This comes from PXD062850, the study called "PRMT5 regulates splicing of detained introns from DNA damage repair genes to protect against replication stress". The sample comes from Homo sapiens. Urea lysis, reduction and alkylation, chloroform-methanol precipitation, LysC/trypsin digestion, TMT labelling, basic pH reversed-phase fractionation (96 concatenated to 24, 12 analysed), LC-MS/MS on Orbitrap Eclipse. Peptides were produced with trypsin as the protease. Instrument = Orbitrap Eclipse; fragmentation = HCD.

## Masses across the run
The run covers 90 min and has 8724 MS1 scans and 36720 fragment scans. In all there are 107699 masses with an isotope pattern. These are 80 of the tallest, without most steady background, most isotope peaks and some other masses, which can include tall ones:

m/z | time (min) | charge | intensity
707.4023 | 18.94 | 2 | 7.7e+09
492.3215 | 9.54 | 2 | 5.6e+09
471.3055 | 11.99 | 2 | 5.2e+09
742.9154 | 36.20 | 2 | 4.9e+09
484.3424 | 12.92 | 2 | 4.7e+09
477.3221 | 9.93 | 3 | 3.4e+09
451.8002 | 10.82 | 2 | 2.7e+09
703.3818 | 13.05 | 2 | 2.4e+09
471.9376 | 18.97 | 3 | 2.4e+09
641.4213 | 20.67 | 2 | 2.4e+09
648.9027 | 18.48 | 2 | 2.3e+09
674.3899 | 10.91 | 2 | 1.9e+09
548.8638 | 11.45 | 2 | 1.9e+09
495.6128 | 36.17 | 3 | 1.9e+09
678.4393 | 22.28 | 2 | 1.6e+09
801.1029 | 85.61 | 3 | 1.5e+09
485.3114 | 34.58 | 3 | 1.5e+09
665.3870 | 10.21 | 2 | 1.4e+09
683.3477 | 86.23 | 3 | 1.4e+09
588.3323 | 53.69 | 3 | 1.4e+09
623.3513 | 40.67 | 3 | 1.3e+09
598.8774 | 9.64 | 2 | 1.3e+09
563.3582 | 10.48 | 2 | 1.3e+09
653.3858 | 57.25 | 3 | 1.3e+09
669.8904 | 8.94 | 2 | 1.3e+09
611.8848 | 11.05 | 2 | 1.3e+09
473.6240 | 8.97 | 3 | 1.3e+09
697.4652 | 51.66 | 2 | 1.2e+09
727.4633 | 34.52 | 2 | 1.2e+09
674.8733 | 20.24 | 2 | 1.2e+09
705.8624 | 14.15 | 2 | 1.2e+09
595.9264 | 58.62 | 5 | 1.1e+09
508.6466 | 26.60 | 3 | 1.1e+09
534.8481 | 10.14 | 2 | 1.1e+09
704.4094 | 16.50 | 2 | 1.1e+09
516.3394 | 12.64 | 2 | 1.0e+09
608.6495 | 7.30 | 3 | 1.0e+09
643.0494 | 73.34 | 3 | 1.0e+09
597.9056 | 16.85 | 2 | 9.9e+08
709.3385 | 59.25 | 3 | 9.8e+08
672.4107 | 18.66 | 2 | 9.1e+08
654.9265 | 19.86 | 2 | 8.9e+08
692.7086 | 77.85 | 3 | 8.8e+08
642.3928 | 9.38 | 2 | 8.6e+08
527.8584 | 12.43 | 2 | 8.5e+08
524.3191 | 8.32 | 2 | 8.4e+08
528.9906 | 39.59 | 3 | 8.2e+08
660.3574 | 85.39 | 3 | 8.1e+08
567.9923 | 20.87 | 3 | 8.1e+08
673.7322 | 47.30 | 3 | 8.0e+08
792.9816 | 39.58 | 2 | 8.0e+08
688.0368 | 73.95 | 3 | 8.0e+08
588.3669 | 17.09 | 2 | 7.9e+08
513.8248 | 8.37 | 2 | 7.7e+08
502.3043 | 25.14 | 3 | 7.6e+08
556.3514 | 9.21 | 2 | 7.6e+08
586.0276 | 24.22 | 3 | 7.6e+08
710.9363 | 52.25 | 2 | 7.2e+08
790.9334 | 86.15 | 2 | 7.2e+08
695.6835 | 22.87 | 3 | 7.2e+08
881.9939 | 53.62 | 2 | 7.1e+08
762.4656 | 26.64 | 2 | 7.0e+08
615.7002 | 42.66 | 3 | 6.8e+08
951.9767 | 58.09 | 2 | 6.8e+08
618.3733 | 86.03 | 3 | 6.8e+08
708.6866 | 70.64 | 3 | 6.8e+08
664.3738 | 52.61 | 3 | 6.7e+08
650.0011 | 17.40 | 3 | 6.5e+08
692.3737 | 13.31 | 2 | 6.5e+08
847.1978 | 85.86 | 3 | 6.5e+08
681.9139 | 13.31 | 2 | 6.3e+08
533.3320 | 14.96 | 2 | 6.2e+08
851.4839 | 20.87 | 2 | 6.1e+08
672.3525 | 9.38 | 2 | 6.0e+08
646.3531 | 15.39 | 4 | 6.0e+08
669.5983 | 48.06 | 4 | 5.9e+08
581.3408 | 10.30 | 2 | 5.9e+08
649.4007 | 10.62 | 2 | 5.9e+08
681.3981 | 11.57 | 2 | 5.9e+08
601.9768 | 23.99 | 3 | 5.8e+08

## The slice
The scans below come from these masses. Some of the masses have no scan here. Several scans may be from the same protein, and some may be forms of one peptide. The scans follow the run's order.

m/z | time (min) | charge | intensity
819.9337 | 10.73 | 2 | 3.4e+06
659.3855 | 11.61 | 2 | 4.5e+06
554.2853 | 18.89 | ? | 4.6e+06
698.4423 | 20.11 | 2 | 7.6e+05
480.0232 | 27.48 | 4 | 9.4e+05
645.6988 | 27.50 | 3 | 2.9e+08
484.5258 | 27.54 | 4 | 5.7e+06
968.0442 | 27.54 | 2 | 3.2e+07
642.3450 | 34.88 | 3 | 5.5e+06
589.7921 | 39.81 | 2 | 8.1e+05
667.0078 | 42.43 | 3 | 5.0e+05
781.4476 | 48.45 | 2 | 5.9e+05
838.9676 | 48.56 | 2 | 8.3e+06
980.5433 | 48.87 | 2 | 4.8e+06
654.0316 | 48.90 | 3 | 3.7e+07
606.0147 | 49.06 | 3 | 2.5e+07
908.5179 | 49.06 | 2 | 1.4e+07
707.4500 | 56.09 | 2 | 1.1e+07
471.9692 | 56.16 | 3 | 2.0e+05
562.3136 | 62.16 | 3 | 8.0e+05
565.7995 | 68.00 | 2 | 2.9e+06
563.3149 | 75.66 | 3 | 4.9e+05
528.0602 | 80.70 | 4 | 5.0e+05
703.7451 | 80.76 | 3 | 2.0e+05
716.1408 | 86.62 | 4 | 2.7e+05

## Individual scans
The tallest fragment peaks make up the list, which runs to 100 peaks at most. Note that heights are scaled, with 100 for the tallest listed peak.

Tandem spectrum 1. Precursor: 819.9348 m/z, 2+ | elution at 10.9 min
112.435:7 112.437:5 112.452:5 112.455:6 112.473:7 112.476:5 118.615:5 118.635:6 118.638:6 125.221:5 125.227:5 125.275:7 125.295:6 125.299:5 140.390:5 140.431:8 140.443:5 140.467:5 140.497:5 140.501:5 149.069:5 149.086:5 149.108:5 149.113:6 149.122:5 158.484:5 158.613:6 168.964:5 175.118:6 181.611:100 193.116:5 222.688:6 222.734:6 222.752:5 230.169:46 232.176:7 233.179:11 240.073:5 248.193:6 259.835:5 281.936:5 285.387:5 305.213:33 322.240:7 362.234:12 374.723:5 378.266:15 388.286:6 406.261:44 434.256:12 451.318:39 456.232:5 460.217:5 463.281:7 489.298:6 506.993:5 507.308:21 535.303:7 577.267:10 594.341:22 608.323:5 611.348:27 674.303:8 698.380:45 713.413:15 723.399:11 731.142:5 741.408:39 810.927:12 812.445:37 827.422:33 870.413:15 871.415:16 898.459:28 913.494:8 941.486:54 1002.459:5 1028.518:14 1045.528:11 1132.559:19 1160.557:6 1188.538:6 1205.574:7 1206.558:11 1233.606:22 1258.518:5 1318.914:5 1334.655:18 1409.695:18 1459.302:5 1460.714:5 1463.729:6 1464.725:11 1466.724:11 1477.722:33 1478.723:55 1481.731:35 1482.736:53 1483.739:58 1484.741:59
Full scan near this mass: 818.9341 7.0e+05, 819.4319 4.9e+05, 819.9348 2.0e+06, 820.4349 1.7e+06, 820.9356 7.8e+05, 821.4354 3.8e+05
Peptide: [TMTpro]-TTSFAESC[Carbamidomethyl]K[TMTpro] [0.99]
Assigned peaks:
941.486 → b6
698.380 → y3
406.261 → b1
741.408 → b4
451.318 → y1
812.445 → b5
305.213 → cleaved tag
827.422 → y4
898.459 → y5
611.348 → y2
594.341 → b3
1233.606 → y8
507.308 → b2
1132.559 → y7
713.413 → a4
378.266 → a1
1028.518 → b7
810.927 → p-H2O 2+
1045.528 → y6
723.399 → b4-H2O
913.494 → a6
1160.557 → a8
489.298 → b2-H2O
1188.538 → b8

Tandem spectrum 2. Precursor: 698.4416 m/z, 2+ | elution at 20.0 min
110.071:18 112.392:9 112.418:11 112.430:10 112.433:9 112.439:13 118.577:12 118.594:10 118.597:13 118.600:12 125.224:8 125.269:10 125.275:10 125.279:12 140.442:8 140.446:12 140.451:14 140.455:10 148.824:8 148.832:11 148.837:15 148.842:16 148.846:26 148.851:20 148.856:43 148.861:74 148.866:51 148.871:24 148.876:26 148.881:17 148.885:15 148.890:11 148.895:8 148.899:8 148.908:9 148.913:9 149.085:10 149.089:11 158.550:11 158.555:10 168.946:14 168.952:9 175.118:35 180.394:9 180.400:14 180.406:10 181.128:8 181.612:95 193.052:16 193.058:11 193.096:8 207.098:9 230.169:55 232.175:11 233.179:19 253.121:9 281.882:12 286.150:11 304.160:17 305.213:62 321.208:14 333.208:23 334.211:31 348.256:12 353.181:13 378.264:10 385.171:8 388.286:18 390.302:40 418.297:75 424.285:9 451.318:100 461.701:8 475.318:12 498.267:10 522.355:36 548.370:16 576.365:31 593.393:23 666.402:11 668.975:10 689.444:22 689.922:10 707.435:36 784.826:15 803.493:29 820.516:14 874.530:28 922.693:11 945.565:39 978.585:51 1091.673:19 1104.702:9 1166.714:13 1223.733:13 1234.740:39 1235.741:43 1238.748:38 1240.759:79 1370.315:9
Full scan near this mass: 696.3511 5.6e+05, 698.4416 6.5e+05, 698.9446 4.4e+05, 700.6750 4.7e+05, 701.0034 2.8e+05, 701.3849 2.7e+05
Peptide: [TMTpro]-IGTLNAAK[TMTpro] [0.99]
Assigned peaks:
451.318 → y1
418.297 → b1
305.213 → cleaved tag
978.585 → y7
390.302 → a1
945.565 → b7
522.355 → y2
707.435 → y4
576.365 → b3
803.493 → b5
874.530 → b6
593.393 → y3
689.444 → b4
548.370 → a3
820.516 → y5
475.318 → b2
689.922 → p-NH3 2+

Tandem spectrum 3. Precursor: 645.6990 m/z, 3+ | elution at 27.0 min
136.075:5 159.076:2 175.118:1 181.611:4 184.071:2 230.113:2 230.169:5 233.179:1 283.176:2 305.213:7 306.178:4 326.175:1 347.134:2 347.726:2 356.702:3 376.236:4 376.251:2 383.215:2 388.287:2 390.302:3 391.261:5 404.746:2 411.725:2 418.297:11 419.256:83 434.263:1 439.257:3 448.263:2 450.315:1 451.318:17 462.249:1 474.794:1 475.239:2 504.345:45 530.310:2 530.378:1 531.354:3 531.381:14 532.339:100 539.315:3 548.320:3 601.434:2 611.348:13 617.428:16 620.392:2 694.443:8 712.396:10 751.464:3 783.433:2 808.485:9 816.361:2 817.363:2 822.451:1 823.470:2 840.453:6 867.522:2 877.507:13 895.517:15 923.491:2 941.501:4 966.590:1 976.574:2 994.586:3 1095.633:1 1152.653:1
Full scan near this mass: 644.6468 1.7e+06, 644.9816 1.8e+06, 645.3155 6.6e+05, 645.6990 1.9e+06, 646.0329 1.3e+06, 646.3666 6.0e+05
Peptide: [TMTpro]-IIYGGSVTGATC[Carbamidomethyl]K[TMTpro] [0.99]
Assigned peaks:
451.318 → y1
895.517 → b6
531.381 → b2
611.348 → y2
877.507 → b6-H2O
418.297 → b1
712.396 → y3
808.485 → b5
694.443 → b3
305.213 → cleaved tag
840.453 → y5
136.075 → imm(Y)
306.178 → y2 2+
941.501 → y6
751.464 → b4
994.586 → b7
390.302 → a1
356.702 → y3 2+
383.215 → y4-H2O 2+
867.522 → a6
783.433 → y4
230.113 → int(TGA)
411.725 → y5-H2O 2+
923.491 → y6-H2O
976.574 → b7-H2O
462.249 → y6-H2O 2+
1095.633 → b8
1152.653 → b9
966.590 → a7

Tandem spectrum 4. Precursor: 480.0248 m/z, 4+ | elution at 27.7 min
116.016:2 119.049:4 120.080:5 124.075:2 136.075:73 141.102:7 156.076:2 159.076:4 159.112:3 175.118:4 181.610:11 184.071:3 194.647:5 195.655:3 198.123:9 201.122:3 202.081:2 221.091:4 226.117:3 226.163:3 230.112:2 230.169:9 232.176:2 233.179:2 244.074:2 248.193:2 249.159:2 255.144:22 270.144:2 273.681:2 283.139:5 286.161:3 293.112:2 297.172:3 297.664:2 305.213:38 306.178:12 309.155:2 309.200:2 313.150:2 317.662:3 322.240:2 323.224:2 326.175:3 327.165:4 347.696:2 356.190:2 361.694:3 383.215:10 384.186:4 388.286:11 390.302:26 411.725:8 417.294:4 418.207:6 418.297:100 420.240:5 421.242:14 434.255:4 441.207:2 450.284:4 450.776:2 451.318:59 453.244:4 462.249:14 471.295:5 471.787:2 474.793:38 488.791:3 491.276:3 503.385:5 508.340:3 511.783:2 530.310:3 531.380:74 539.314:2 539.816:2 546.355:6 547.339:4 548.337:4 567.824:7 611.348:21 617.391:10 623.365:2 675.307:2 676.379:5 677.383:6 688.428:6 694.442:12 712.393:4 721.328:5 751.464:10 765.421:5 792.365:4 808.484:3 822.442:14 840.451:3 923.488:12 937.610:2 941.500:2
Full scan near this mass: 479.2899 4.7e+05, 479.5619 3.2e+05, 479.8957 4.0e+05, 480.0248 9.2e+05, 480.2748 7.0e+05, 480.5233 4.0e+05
Peptide: not identified

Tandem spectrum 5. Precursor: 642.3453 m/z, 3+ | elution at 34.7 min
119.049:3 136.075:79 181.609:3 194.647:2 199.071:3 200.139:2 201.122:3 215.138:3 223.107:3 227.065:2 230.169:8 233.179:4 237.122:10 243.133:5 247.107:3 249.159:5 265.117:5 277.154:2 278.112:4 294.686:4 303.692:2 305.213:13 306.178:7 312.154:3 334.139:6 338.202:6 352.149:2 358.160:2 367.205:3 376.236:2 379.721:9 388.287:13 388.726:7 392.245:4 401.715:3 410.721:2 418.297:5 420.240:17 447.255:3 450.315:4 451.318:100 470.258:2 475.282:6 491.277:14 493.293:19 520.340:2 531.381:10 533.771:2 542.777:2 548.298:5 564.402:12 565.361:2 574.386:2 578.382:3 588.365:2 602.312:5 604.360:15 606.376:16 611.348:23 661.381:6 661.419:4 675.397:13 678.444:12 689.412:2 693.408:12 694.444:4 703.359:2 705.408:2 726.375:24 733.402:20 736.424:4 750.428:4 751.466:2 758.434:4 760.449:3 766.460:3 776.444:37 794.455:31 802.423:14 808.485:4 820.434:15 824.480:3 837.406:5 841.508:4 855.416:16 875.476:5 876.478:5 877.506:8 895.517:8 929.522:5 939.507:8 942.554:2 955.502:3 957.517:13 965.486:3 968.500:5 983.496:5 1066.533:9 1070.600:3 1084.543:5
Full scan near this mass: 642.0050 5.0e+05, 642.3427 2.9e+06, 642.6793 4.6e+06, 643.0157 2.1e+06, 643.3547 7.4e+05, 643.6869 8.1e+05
Peptide: [TMTpro]-STLSTYLEDC[Carbamidomethyl]K[TMTpro] [0.99]
Assigned peaks:
451.318 → y1
136.075 → imm(Y)
776.444 → b5-H2O
794.455 → b5
726.375 → y3
611.348 → y2
493.293 → b2
606.376 → b3
855.416 → y4
957.517 → b6
305.213 → cleaved tag
675.397 → b4-H2O
693.408 → b4
237.122 → int(TY-CO)
939.507 → b6-H2O
306.178 → y2 2+
334.139 → int(STY-H2O)
475.282 → b2-H2O
243.133 → int(LE)
929.522 → a6
837.406 → y4-H2O
968.500 → y5
249.159 → int(YL-CO)
265.117 → int(TY)
392.245 → b1
766.460 → a5
215.138 → int(TL)
247.107 → int(TY-H2O)
578.382 → a3
201.122 → int(LS)
1070.600 → b7
588.365 → b3-H2O
358.160 → int(LED)
352.149 → int(STY)
277.154 → int(YL)

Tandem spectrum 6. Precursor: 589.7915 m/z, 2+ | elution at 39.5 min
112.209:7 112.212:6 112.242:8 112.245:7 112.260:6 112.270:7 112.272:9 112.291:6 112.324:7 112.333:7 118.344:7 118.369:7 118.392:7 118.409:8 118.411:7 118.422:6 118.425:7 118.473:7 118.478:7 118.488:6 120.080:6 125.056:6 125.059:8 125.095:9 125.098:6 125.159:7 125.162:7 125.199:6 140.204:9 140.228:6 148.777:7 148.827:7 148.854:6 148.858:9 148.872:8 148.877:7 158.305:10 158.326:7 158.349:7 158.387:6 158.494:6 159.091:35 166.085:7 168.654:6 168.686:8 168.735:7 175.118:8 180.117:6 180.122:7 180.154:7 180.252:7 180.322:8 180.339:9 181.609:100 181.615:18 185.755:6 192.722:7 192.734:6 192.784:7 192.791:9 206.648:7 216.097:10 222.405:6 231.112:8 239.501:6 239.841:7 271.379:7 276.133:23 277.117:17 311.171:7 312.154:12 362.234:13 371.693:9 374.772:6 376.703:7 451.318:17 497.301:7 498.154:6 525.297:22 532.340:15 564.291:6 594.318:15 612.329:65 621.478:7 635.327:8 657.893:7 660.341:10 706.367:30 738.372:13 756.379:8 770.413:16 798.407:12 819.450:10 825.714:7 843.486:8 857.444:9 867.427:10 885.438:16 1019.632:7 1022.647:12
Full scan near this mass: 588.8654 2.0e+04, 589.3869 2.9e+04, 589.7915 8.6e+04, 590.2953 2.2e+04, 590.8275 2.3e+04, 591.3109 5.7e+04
Peptide: [TMTpro]-GYSWSQF [0.98]
Assigned peaks:
612.329 → b3
159.091 → imm(W)
276.133 → y2-H2O
525.297 → b2
277.117 → y2-NH3
770.413 → a4
885.438 → b5
594.318 → b3-H2O
362.234 → b1
798.407 → b4
867.427 → b5-H2O
857.444 → a5
166.085 → y1
497.301 → a2
120.080 → imm(F)

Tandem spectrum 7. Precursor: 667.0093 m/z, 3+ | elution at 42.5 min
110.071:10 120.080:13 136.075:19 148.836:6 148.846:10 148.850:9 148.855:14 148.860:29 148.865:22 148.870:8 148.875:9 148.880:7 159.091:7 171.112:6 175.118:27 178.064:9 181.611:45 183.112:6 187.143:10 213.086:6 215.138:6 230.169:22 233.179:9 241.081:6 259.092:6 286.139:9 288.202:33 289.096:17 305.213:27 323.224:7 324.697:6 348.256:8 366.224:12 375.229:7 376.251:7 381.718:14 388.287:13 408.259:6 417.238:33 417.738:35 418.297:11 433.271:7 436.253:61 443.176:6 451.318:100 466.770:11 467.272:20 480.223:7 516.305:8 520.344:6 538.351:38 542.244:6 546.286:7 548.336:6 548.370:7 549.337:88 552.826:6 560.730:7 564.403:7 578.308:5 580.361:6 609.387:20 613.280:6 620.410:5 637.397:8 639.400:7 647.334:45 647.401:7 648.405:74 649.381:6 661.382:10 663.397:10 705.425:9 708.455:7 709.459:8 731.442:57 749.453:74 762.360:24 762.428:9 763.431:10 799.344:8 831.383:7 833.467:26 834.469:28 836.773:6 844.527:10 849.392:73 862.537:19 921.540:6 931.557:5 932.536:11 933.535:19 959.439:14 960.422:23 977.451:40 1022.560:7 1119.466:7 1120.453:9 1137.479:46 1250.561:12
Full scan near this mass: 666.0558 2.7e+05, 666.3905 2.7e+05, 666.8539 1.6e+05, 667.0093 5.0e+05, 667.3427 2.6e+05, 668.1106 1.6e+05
Peptide: [TMTpro]-MLVTLC[Carbamidomethyl]QSDTEEIR [0.99]
Assigned peaks:
549.337 → b2
749.453 → b4
648.405 → b3
849.392 → y7
436.253 → b1
731.442 → b4-H2O
1137.479 → y9
647.334 → y5
977.451 → y8
288.202 → y2
305.213 → cleaved tag
175.118 → y1
762.360 → y6
960.422 → y8-NH3
862.537 → b5
289.096 → int(C[Carbamidomethyl]Q)
959.439 → y8-H2O
1250.561 → y10
844.527 → b5-H2O
187.143 → int(TL-CO)
1120.453 → y9-NH3
546.286 → y4
480.223 → y8-H2O 2+
831.383 → y7-H2O
560.730 → y9-NH3 2+
1022.560 → b6
1119.466 → y9-H2O
215.138 → int(TL)
259.092 → int(EE)
241.081 → int(EE-H2O)
408.259 → a1
620.410 → a3
Another precursor seems to contribute: [TMTpro]-TLENAVVADAVASK[TMTpro], 3+, precursor 666.06. Ions: y1 451.318, y2 538.351, y3 609.387, y4 708.455, b4 762.428, b5 833.467, b6 932.536

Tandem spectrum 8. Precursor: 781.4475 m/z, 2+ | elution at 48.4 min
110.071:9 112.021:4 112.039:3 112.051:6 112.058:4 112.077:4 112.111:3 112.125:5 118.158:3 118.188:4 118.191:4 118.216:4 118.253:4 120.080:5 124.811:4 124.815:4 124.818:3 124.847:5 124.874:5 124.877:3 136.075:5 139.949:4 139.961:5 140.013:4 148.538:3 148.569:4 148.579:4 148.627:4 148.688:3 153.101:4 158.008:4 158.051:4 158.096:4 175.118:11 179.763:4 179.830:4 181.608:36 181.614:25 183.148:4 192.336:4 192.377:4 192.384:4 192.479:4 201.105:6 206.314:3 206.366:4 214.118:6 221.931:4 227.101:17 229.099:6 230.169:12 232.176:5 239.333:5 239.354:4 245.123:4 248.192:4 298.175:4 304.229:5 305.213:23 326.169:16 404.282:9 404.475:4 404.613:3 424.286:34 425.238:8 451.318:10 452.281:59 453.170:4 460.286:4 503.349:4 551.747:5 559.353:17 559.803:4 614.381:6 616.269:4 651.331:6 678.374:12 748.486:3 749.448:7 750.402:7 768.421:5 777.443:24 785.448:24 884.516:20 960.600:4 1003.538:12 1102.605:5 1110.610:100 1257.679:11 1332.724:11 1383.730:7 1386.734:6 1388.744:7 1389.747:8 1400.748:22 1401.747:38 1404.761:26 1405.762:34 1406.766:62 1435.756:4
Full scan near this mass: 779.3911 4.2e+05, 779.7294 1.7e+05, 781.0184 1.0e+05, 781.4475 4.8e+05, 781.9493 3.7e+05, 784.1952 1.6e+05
Peptide: [TMTpro]-FPEVPEVVVSR [0.99]
Assigned peaks:
1110.610 → y10
452.281 → b1
424.286 → a1
777.443 → b4
785.448 → y7
305.213 → cleaved tag
884.516 → y8
559.353 → y5
326.169 → int(PEV)
678.374 → b3
1003.538 → b6
175.118 → y1
425.238 → int(VPEV)
749.448 → a4
651.331 → int(PEVPEV)
120.080 → imm(F)
1102.605 → b7
768.421 → y7-NH3
460.286 → y4
245.123 → y2-NH3

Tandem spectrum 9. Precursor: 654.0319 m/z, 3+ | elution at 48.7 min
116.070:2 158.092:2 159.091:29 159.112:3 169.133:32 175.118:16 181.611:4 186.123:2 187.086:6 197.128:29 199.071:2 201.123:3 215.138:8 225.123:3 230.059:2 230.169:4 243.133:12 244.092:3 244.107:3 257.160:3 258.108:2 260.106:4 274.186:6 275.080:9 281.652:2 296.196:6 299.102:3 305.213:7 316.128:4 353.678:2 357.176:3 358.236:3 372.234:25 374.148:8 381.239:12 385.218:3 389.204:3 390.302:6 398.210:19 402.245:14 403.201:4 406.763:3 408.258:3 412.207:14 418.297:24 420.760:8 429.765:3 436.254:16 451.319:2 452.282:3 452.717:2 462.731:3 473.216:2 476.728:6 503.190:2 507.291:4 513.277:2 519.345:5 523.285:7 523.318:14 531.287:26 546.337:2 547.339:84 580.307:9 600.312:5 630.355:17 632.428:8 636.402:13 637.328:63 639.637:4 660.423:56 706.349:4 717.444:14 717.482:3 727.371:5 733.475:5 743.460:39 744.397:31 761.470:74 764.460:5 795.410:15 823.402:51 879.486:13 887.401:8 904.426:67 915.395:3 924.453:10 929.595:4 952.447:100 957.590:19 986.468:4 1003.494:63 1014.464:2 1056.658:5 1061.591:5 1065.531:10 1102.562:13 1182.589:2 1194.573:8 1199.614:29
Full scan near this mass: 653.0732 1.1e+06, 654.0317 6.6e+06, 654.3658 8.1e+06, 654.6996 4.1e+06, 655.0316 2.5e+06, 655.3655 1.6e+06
Peptide: [TMTpro]-LEITPVVC[Carbamidomethyl]NVEQVR [0.99]
Assigned peaks:
547.339 → b2
761.470 → b4
904.426 → y7
1003.494 → y8
660.423 → b3
743.460 → b4-H2O
169.133 → int(PV-CO)
744.397 → y6
1199.614 → y10
197.128 → int(PV)
531.287 → y4
418.297 → b1
957.590 → b6
630.355 → y5
175.118 → y1
402.245 → y3
1102.562 → y9
243.133 → int(EI)
275.080 → int(C[Carbamidomethyl]N)
215.138 → int(IT)
374.148 → int(VC[Carbamidomethyl]N)
632.428 → a3
887.401 → y7-NH3
305.213 → cleaved tag
274.186 → y2
390.302 → a1
296.196 → int(PVV)
1056.658 → b7
519.345 → a2
600.312 → y10 2+
727.371 → y6-NH3
733.475 → a4
986.468 → y8-NH3
260.106 → int(VC[Carbamidomethyl])
929.595 → a6
225.123 → int(EI-H2O)
357.176 → int(VEQ)
257.160 → y2-NH3
385.218 → y3-NH3
1182.589 → y10-NH3
158.092 → y1-NH3
503.190 → int(C[Carbamidomethyl]NVE)
452.717 → y7 2+
513.277 → y4-H2O
473.216 → int(VVC[Carbamidomethyl]N)
258.108 → int(EQ)

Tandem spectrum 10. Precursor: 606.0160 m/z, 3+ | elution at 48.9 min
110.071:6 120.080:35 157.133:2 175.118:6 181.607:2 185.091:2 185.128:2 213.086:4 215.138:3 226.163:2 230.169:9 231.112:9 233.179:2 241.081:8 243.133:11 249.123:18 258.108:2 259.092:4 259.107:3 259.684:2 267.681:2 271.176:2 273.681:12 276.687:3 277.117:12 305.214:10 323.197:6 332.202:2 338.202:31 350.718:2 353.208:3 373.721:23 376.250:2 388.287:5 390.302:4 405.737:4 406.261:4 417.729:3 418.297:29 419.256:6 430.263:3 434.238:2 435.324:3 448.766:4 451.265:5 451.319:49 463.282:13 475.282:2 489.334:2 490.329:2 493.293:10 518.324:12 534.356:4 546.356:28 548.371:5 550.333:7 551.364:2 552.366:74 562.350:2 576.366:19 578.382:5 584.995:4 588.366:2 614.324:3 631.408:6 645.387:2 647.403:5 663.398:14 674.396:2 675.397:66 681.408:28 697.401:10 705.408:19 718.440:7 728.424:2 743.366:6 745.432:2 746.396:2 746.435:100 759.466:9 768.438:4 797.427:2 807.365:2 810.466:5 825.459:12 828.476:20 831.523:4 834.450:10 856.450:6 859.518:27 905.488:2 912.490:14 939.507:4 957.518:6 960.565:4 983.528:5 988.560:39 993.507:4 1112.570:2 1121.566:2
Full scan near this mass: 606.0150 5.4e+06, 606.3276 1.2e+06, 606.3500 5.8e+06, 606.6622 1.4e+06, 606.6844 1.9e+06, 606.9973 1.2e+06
Peptide: [TMTpro]-LQEALEFETK[TMTpro] [0.99]
Assigned peaks:
746.435 → b4
552.366 → y2
675.397 → b3
451.319 → y1
988.560 → b6
120.080 → imm(F)
418.297 → b1
681.408 → y3
546.356 → b2
859.518 → b5
828.476 → y4
249.123 → int(EF-CO)
663.398 → y3-H2O
277.117 → int(EF)
243.133 → int(LE)
305.214 → cleaved tag
718.440 → a4
957.518 → y5
647.403 → a3
810.466 → y4-H2O
939.507 → y5-H2O
390.302 → a1
831.523 → a5
405.737 → y4-H2O 2+
960.565 → a6
534.356 → y2-H2O
276.687 → y2 2+
259.107 → int(EF-H2O)
215.138 → int(LE-CO)
157.133 → int(AL-CO)
185.128 → int(AL)
728.424 → b4-H2O
258.108 → int(QE)
332.202 → y3-H2O 2+
226.163 → y1 2+
267.681 → y2-H2O 2+

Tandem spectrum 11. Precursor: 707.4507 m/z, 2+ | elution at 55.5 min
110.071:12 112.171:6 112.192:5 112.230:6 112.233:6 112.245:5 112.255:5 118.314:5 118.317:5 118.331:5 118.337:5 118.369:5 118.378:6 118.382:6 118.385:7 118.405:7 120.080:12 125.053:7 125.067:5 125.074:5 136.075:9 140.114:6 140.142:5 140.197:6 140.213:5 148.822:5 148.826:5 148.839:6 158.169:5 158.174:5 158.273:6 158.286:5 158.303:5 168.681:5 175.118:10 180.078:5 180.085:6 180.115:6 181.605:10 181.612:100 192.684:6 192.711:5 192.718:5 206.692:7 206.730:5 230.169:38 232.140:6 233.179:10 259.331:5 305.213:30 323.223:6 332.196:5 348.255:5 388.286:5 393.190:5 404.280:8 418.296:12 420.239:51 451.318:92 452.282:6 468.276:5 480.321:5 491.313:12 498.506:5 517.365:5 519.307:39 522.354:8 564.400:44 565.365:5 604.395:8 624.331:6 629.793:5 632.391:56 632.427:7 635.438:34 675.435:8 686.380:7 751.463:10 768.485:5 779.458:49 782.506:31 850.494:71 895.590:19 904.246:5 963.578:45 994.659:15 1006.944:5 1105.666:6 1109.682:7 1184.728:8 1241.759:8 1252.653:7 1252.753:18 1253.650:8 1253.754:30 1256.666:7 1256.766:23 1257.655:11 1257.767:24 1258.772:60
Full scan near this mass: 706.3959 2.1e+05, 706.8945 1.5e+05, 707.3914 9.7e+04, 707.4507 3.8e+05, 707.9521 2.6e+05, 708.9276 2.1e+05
Peptide: [TMTpro]-DVLFAIK[TMTpro] [0.99]
Assigned peaks:
451.318 → y1
850.494 → b5
632.391 → b3
420.239 → b1
779.458 → b4
963.578 → b6
564.400 → y2
519.307 → b2
635.438 → y3
782.506 → y4
305.213 → cleaved tag
895.590 → y5
994.659 → y6
120.080 → imm(F)
491.313 → a2
751.463 → a4
604.395 → a3
332.196 → int(LFA)

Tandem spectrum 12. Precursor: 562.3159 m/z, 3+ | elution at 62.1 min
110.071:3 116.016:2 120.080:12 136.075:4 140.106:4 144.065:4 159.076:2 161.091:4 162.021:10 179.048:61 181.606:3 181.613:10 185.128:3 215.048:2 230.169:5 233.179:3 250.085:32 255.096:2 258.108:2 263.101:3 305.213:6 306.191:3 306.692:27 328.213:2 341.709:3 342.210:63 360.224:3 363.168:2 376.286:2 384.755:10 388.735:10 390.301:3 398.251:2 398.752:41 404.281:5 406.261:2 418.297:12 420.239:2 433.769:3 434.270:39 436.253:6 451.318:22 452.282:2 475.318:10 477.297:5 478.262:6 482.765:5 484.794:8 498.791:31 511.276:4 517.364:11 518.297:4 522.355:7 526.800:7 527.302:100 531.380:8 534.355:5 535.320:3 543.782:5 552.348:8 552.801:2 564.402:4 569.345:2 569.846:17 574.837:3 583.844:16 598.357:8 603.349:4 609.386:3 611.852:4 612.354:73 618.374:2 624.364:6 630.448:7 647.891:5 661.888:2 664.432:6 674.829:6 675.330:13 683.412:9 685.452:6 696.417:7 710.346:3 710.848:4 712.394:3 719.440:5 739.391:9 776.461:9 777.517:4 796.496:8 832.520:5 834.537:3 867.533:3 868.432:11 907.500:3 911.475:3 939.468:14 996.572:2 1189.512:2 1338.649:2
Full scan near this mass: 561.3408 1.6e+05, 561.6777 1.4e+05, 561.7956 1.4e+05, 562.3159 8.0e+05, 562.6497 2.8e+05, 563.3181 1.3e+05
Peptide: [TMTpro]-VAHALAEGLGVIAC[Carbamidomethyl] [0.99]
Assigned peaks:
527.302 → b8 2+
612.354 → b10 2+
342.210 → b4 2+
179.048 → y1
398.752 → b5 2+
434.270 → b6 2+
250.085 → y2
498.791 → b7 2+
306.692 → b3 2+
583.844 → b9 2+
475.318 → b2
683.412 → b4
796.496 → b5
305.213 → cleaved tag
404.281 → b1
518.297 → b8-H2O 2+
603.349 → b10-H2O 2+
185.128 → int(AL)
867.533 → b6
574.837 → b9-H2O 2+
110.071 → imm(H)
661.888 → b11 2+
996.572 → b7
258.108 → int(AEG)
363.168 → y3
376.286 → a1

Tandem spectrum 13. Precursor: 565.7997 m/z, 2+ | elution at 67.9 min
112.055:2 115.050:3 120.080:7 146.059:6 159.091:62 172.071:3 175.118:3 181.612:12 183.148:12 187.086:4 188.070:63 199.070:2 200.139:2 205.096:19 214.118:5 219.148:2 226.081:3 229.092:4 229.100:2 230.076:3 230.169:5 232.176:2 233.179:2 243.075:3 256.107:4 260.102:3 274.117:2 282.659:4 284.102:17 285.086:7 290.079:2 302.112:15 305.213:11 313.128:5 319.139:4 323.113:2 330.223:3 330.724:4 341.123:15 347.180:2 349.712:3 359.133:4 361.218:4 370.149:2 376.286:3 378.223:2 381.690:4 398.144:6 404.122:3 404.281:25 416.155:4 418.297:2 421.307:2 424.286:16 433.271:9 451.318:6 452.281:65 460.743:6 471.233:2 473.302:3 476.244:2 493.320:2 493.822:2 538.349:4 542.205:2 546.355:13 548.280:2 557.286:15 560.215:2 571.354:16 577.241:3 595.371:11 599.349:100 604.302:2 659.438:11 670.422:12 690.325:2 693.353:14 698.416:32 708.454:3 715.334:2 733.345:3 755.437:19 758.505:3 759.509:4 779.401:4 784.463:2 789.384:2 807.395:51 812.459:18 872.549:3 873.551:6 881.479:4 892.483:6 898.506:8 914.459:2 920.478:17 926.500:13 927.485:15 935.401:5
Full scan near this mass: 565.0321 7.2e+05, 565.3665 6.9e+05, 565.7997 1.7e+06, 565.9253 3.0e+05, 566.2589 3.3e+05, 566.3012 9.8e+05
Peptide: [TMTpro]-FFVGGNW [0.99]
Assigned peaks:
599.349 → b2
452.281 → b1
159.091 → imm(W)
698.416 → b3
755.437 → b4
205.096 → y1
812.459 → b5
424.286 → a1
571.354 → a2
302.112 → y2-NH3
557.286 → p-NH3 2+
926.500 → b6
670.422 → a3
305.213 → cleaved tag
898.506 → a6
120.080 → imm(F)
214.118 → int(VGG)
416.155 → y4-NH3
187.086 → y1-H2O
319.139 → y2
229.092 → int(GGN)
359.133 → y3-NH3
115.050 → int(GG)
172.071 → int(GN)
784.463 → a5

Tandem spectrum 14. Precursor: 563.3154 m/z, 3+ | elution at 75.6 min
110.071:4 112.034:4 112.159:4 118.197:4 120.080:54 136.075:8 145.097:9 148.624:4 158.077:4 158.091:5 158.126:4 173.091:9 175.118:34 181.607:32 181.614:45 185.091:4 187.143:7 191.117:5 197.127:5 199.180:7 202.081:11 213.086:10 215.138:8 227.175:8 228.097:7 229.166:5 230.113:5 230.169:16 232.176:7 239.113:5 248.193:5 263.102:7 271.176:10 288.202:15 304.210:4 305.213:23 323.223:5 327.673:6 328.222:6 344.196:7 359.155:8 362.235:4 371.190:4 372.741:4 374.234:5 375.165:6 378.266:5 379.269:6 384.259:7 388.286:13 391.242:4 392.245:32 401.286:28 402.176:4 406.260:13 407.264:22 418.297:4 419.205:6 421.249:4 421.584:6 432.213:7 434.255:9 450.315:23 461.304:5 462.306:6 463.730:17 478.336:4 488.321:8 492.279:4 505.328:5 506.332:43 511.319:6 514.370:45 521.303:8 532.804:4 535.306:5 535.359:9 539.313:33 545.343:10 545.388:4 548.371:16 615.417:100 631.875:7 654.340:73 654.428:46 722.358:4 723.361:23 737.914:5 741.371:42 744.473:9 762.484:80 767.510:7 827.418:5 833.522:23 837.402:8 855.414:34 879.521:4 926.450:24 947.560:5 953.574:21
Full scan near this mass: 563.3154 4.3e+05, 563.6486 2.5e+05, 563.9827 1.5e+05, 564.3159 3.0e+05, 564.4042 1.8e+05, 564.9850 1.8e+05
Peptide: [TMTpro]-SFDSNAFTLLLR [0.99]
Assigned peaks:
615.417 → y5
762.484 → y6
654.340 → b3
120.080 → imm(F)
514.370 → y4
741.371 → b4
175.118 → y1
855.414 → b5
539.313 → b2
392.245 → b1
401.286 → y3
926.450 → b6
833.522 → y7
723.361 → b4-H2O
305.213 → cleaved tag
288.202 → y2
202.081 → int(SN)
271.176 → y2-NH3
744.473 → y6-H2O
837.402 → b5-H2O
215.138 → int(TL)
227.175 → int(LL)
521.303 → b2-H2O
187.143 → int(TL-CO)
384.259 → y3-NH3
199.180 → int(LL-CO)
263.102 → int(FD)
328.222 → int(TLL)
511.319 → a2
158.091 → y1-NH3
947.560 → y8
827.418 → a5
197.127 → int(TL-H2O)
372.741 → y6-H2O 2+

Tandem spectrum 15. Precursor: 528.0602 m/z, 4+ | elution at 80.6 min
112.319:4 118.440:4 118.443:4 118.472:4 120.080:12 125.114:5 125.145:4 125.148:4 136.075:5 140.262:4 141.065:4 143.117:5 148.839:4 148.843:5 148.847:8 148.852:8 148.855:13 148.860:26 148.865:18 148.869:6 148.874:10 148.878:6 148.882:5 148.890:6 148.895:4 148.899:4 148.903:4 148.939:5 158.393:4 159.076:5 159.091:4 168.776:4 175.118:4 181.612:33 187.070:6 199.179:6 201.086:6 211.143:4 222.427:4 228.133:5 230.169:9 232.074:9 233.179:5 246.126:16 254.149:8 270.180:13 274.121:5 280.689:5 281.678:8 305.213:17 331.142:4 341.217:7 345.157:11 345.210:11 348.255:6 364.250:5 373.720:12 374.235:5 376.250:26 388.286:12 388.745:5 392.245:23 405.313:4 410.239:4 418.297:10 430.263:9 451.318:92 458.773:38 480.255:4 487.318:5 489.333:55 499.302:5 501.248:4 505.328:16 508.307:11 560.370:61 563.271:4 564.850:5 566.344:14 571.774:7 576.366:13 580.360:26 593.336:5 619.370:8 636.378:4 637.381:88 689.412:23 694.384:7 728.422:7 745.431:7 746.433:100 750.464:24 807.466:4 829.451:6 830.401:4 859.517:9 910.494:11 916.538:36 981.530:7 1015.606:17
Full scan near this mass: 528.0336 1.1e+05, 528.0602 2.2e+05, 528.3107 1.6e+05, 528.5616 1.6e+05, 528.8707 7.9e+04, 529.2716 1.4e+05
Peptide: [TMTpro]-ALAEGLGVIAC[Carbamidomethyl]IGEK[TMTpro] [0.99]
Assigned peaks:
746.433 → b5
451.318 → y1
637.381 → y3
560.370 → b3
489.333 → b2
916.538 → b7
376.250 → b1
580.360 → y2
750.464 → y4
689.412 → b4
1015.606 → b8
305.213 → cleaved tag
246.126 → int(C[Carbamidomethyl]I-CO)
270.180 → int(LGV)
345.157 → int(IAC[Carbamidomethyl])
910.494 → y5
859.517 → b6
232.074 → int(AC[Carbamidomethyl])
619.370 → y3-H2O
281.678 → y2-H2O 2+
341.217 → int(GVIA)
728.422 → b5-H2O
981.530 → y6
201.086 → int(AE)
348.255 → a1
187.070 → int(EG)
228.133 → int(GLG)
159.076 → int(EG-CO)
274.121 → int(C[Carbamidomethyl]I)
331.142 → int(C[Carbamidomethyl]IG)

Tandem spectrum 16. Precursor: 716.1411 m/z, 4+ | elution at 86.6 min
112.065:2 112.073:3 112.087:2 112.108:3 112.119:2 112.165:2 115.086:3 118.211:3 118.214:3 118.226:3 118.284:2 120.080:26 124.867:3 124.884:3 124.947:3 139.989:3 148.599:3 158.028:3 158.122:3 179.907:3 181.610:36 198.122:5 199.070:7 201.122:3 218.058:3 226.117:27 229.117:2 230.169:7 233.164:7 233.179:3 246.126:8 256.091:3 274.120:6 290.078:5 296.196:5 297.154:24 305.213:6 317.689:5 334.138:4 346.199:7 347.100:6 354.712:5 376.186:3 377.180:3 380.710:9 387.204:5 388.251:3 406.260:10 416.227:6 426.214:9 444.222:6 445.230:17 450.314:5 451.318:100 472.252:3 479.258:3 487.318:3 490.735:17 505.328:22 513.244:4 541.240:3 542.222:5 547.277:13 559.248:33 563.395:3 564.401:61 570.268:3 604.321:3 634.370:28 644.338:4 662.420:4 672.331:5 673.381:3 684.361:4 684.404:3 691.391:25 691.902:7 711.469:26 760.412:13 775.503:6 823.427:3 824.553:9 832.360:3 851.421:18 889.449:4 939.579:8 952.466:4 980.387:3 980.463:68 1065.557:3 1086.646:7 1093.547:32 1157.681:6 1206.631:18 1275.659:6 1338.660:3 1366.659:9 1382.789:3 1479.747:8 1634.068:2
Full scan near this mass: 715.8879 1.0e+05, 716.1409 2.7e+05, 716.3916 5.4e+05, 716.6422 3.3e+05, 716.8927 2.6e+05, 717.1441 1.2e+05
Peptide: [TMTpro]-TVEGC[Carbamidomethyl]ELIC[Carbamidomethyl]LPQAFDLFLK[TMTpro] [0.99]
Assigned peaks:
451.318 → y1
980.463 → b6
564.401 → y2
559.248 → int(PQAFD)
1093.547 → b7
634.370 → b3
226.117 → int(PQ)
711.469 → y3
120.080 → imm(F)
691.391 → b4
297.154 → int(PQA)
505.328 → b2
1206.631 → b8
851.421 → b5
406.260 → b1
824.553 → y4
1366.659 → b9
246.126 → int(IC[Carbamidomethyl]-CO)
939.579 → y5
1479.747 → b10
691.902 → y9 2+
1086.646 → y6
274.120 → int(IC[Carbamidomethyl])
444.222 → int(PQAF)
1157.681 → y7
347.100 → int(EGC[Carbamidomethyl])
305.213 → cleaved tag
387.204 → int(LIC[Carbamidomethyl])
290.078 → int(C[Carbamidomethyl]E)
672.331 → int(PQAFDL)
198.122 → int(PQ-CO)
952.466 → a6
334.138 → int(AFD)
1382.789 → y9
376.186 → int(FDL)
1065.557 → a7
823.427 → a5
201.122 → int(VE-CO)
218.058 → int(GC[Carbamidomethyl])
1338.660 → a9
487.318 → b2-H2O
673.381 → b4-H2O
229.117 → int(VE)

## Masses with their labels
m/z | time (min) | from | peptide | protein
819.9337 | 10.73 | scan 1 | [TMTpro]-TTSFAESC[Carbamidomethyl]K[TMTpro] | GSK3B
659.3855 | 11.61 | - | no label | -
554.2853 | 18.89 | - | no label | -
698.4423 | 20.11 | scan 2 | [TMTpro]-IGTLNAAK[TMTpro] | TPI1
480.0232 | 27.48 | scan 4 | no label | -
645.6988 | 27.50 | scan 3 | [TMTpro]-IIYGGSVTGATC[Carbamidomethyl]K[TMTpro] | TPI1
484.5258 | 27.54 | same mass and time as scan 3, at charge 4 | [TMTpro]-IIYGGSVTGATC[Carbamidomethyl]K[TMTpro] | TPI1
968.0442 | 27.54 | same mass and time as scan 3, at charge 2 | [TMTpro]-IIYGGSVTGATC[Carbamidomethyl]K[TMTpro] | TPI1
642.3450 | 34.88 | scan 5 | [TMTpro]-STLSTYLEDC[Carbamidomethyl]K[TMTpro] | COMMD3
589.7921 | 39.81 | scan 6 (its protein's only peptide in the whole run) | [TMTpro]-GYSWSQF | BCL2L1 (rests on one peptide)
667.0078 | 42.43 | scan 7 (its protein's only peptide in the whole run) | [TMTpro]-MLVTLC[Carbamidomethyl]QSDTEEIR | RIPOR2 (rests on one peptide)
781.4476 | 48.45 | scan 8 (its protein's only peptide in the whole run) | [TMTpro]-FPEVPEVVVSR | TAB2 (rests on one peptide)
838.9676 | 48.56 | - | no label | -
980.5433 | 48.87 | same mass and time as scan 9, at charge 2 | [TMTpro]-LEITPVVC[Carbamidomethyl]NVEQVR | DACH1
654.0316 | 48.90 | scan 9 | [TMTpro]-LEITPVVC[Carbamidomethyl]NVEQVR | DACH1
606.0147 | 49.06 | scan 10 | [TMTpro]-LQEALEFETK[TMTpro] | DACH1
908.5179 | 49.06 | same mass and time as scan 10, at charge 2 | [TMTpro]-LQEALEFETK[TMTpro] | DACH1
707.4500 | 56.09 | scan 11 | [TMTpro]-DVLFAIK[TMTpro] | COCH
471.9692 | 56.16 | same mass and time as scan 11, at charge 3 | [TMTpro]-DVLFAIK[TMTpro] | COCH
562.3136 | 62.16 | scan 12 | [TMTpro]-VAHALAEGLGVIAC[Carbamidomethyl] | TPI1
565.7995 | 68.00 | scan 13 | [TMTpro]-FFVGGNW | TPI1
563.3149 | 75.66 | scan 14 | [TMTpro]-SFDSNAFTLLLR | COMMD3
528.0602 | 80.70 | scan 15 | [TMTpro]-ALAEGLGVIAC[Carbamidomethyl]IGEK[TMTpro] | TPI1
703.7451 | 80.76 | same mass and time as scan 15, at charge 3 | [TMTpro]-ALAEGLGVIAC[Carbamidomethyl]IGEK[TMTpro] | TPI1
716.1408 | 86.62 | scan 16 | [TMTpro]-TVEGC[Carbamidomethyl]ELIC[Carbamidomethyl]LPQAFDLFLK[TMTpro] | DACH1

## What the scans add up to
- Scans 2, 3, 12, 13 and 15: 5 peptides of Triosephosphate isomerase (TPI1, P60174). These scans cover residues 7-13, 26-33, 114-131 and 207-219 of its 249 residues.
- Scans 5 and 14: 2 peptides of COMM domain-containing protein 3 (COMMD3, Q9UBI1). These scans cover residues 19-30 and 81-91 of its 195 residues.
- Scans 9, 10 and 16: 3 peptides of Dachshund homolog 1 (DACH1, Q9UI36). These scans cover residues 202-220, 236-249 and 692-701 of its 758 residues.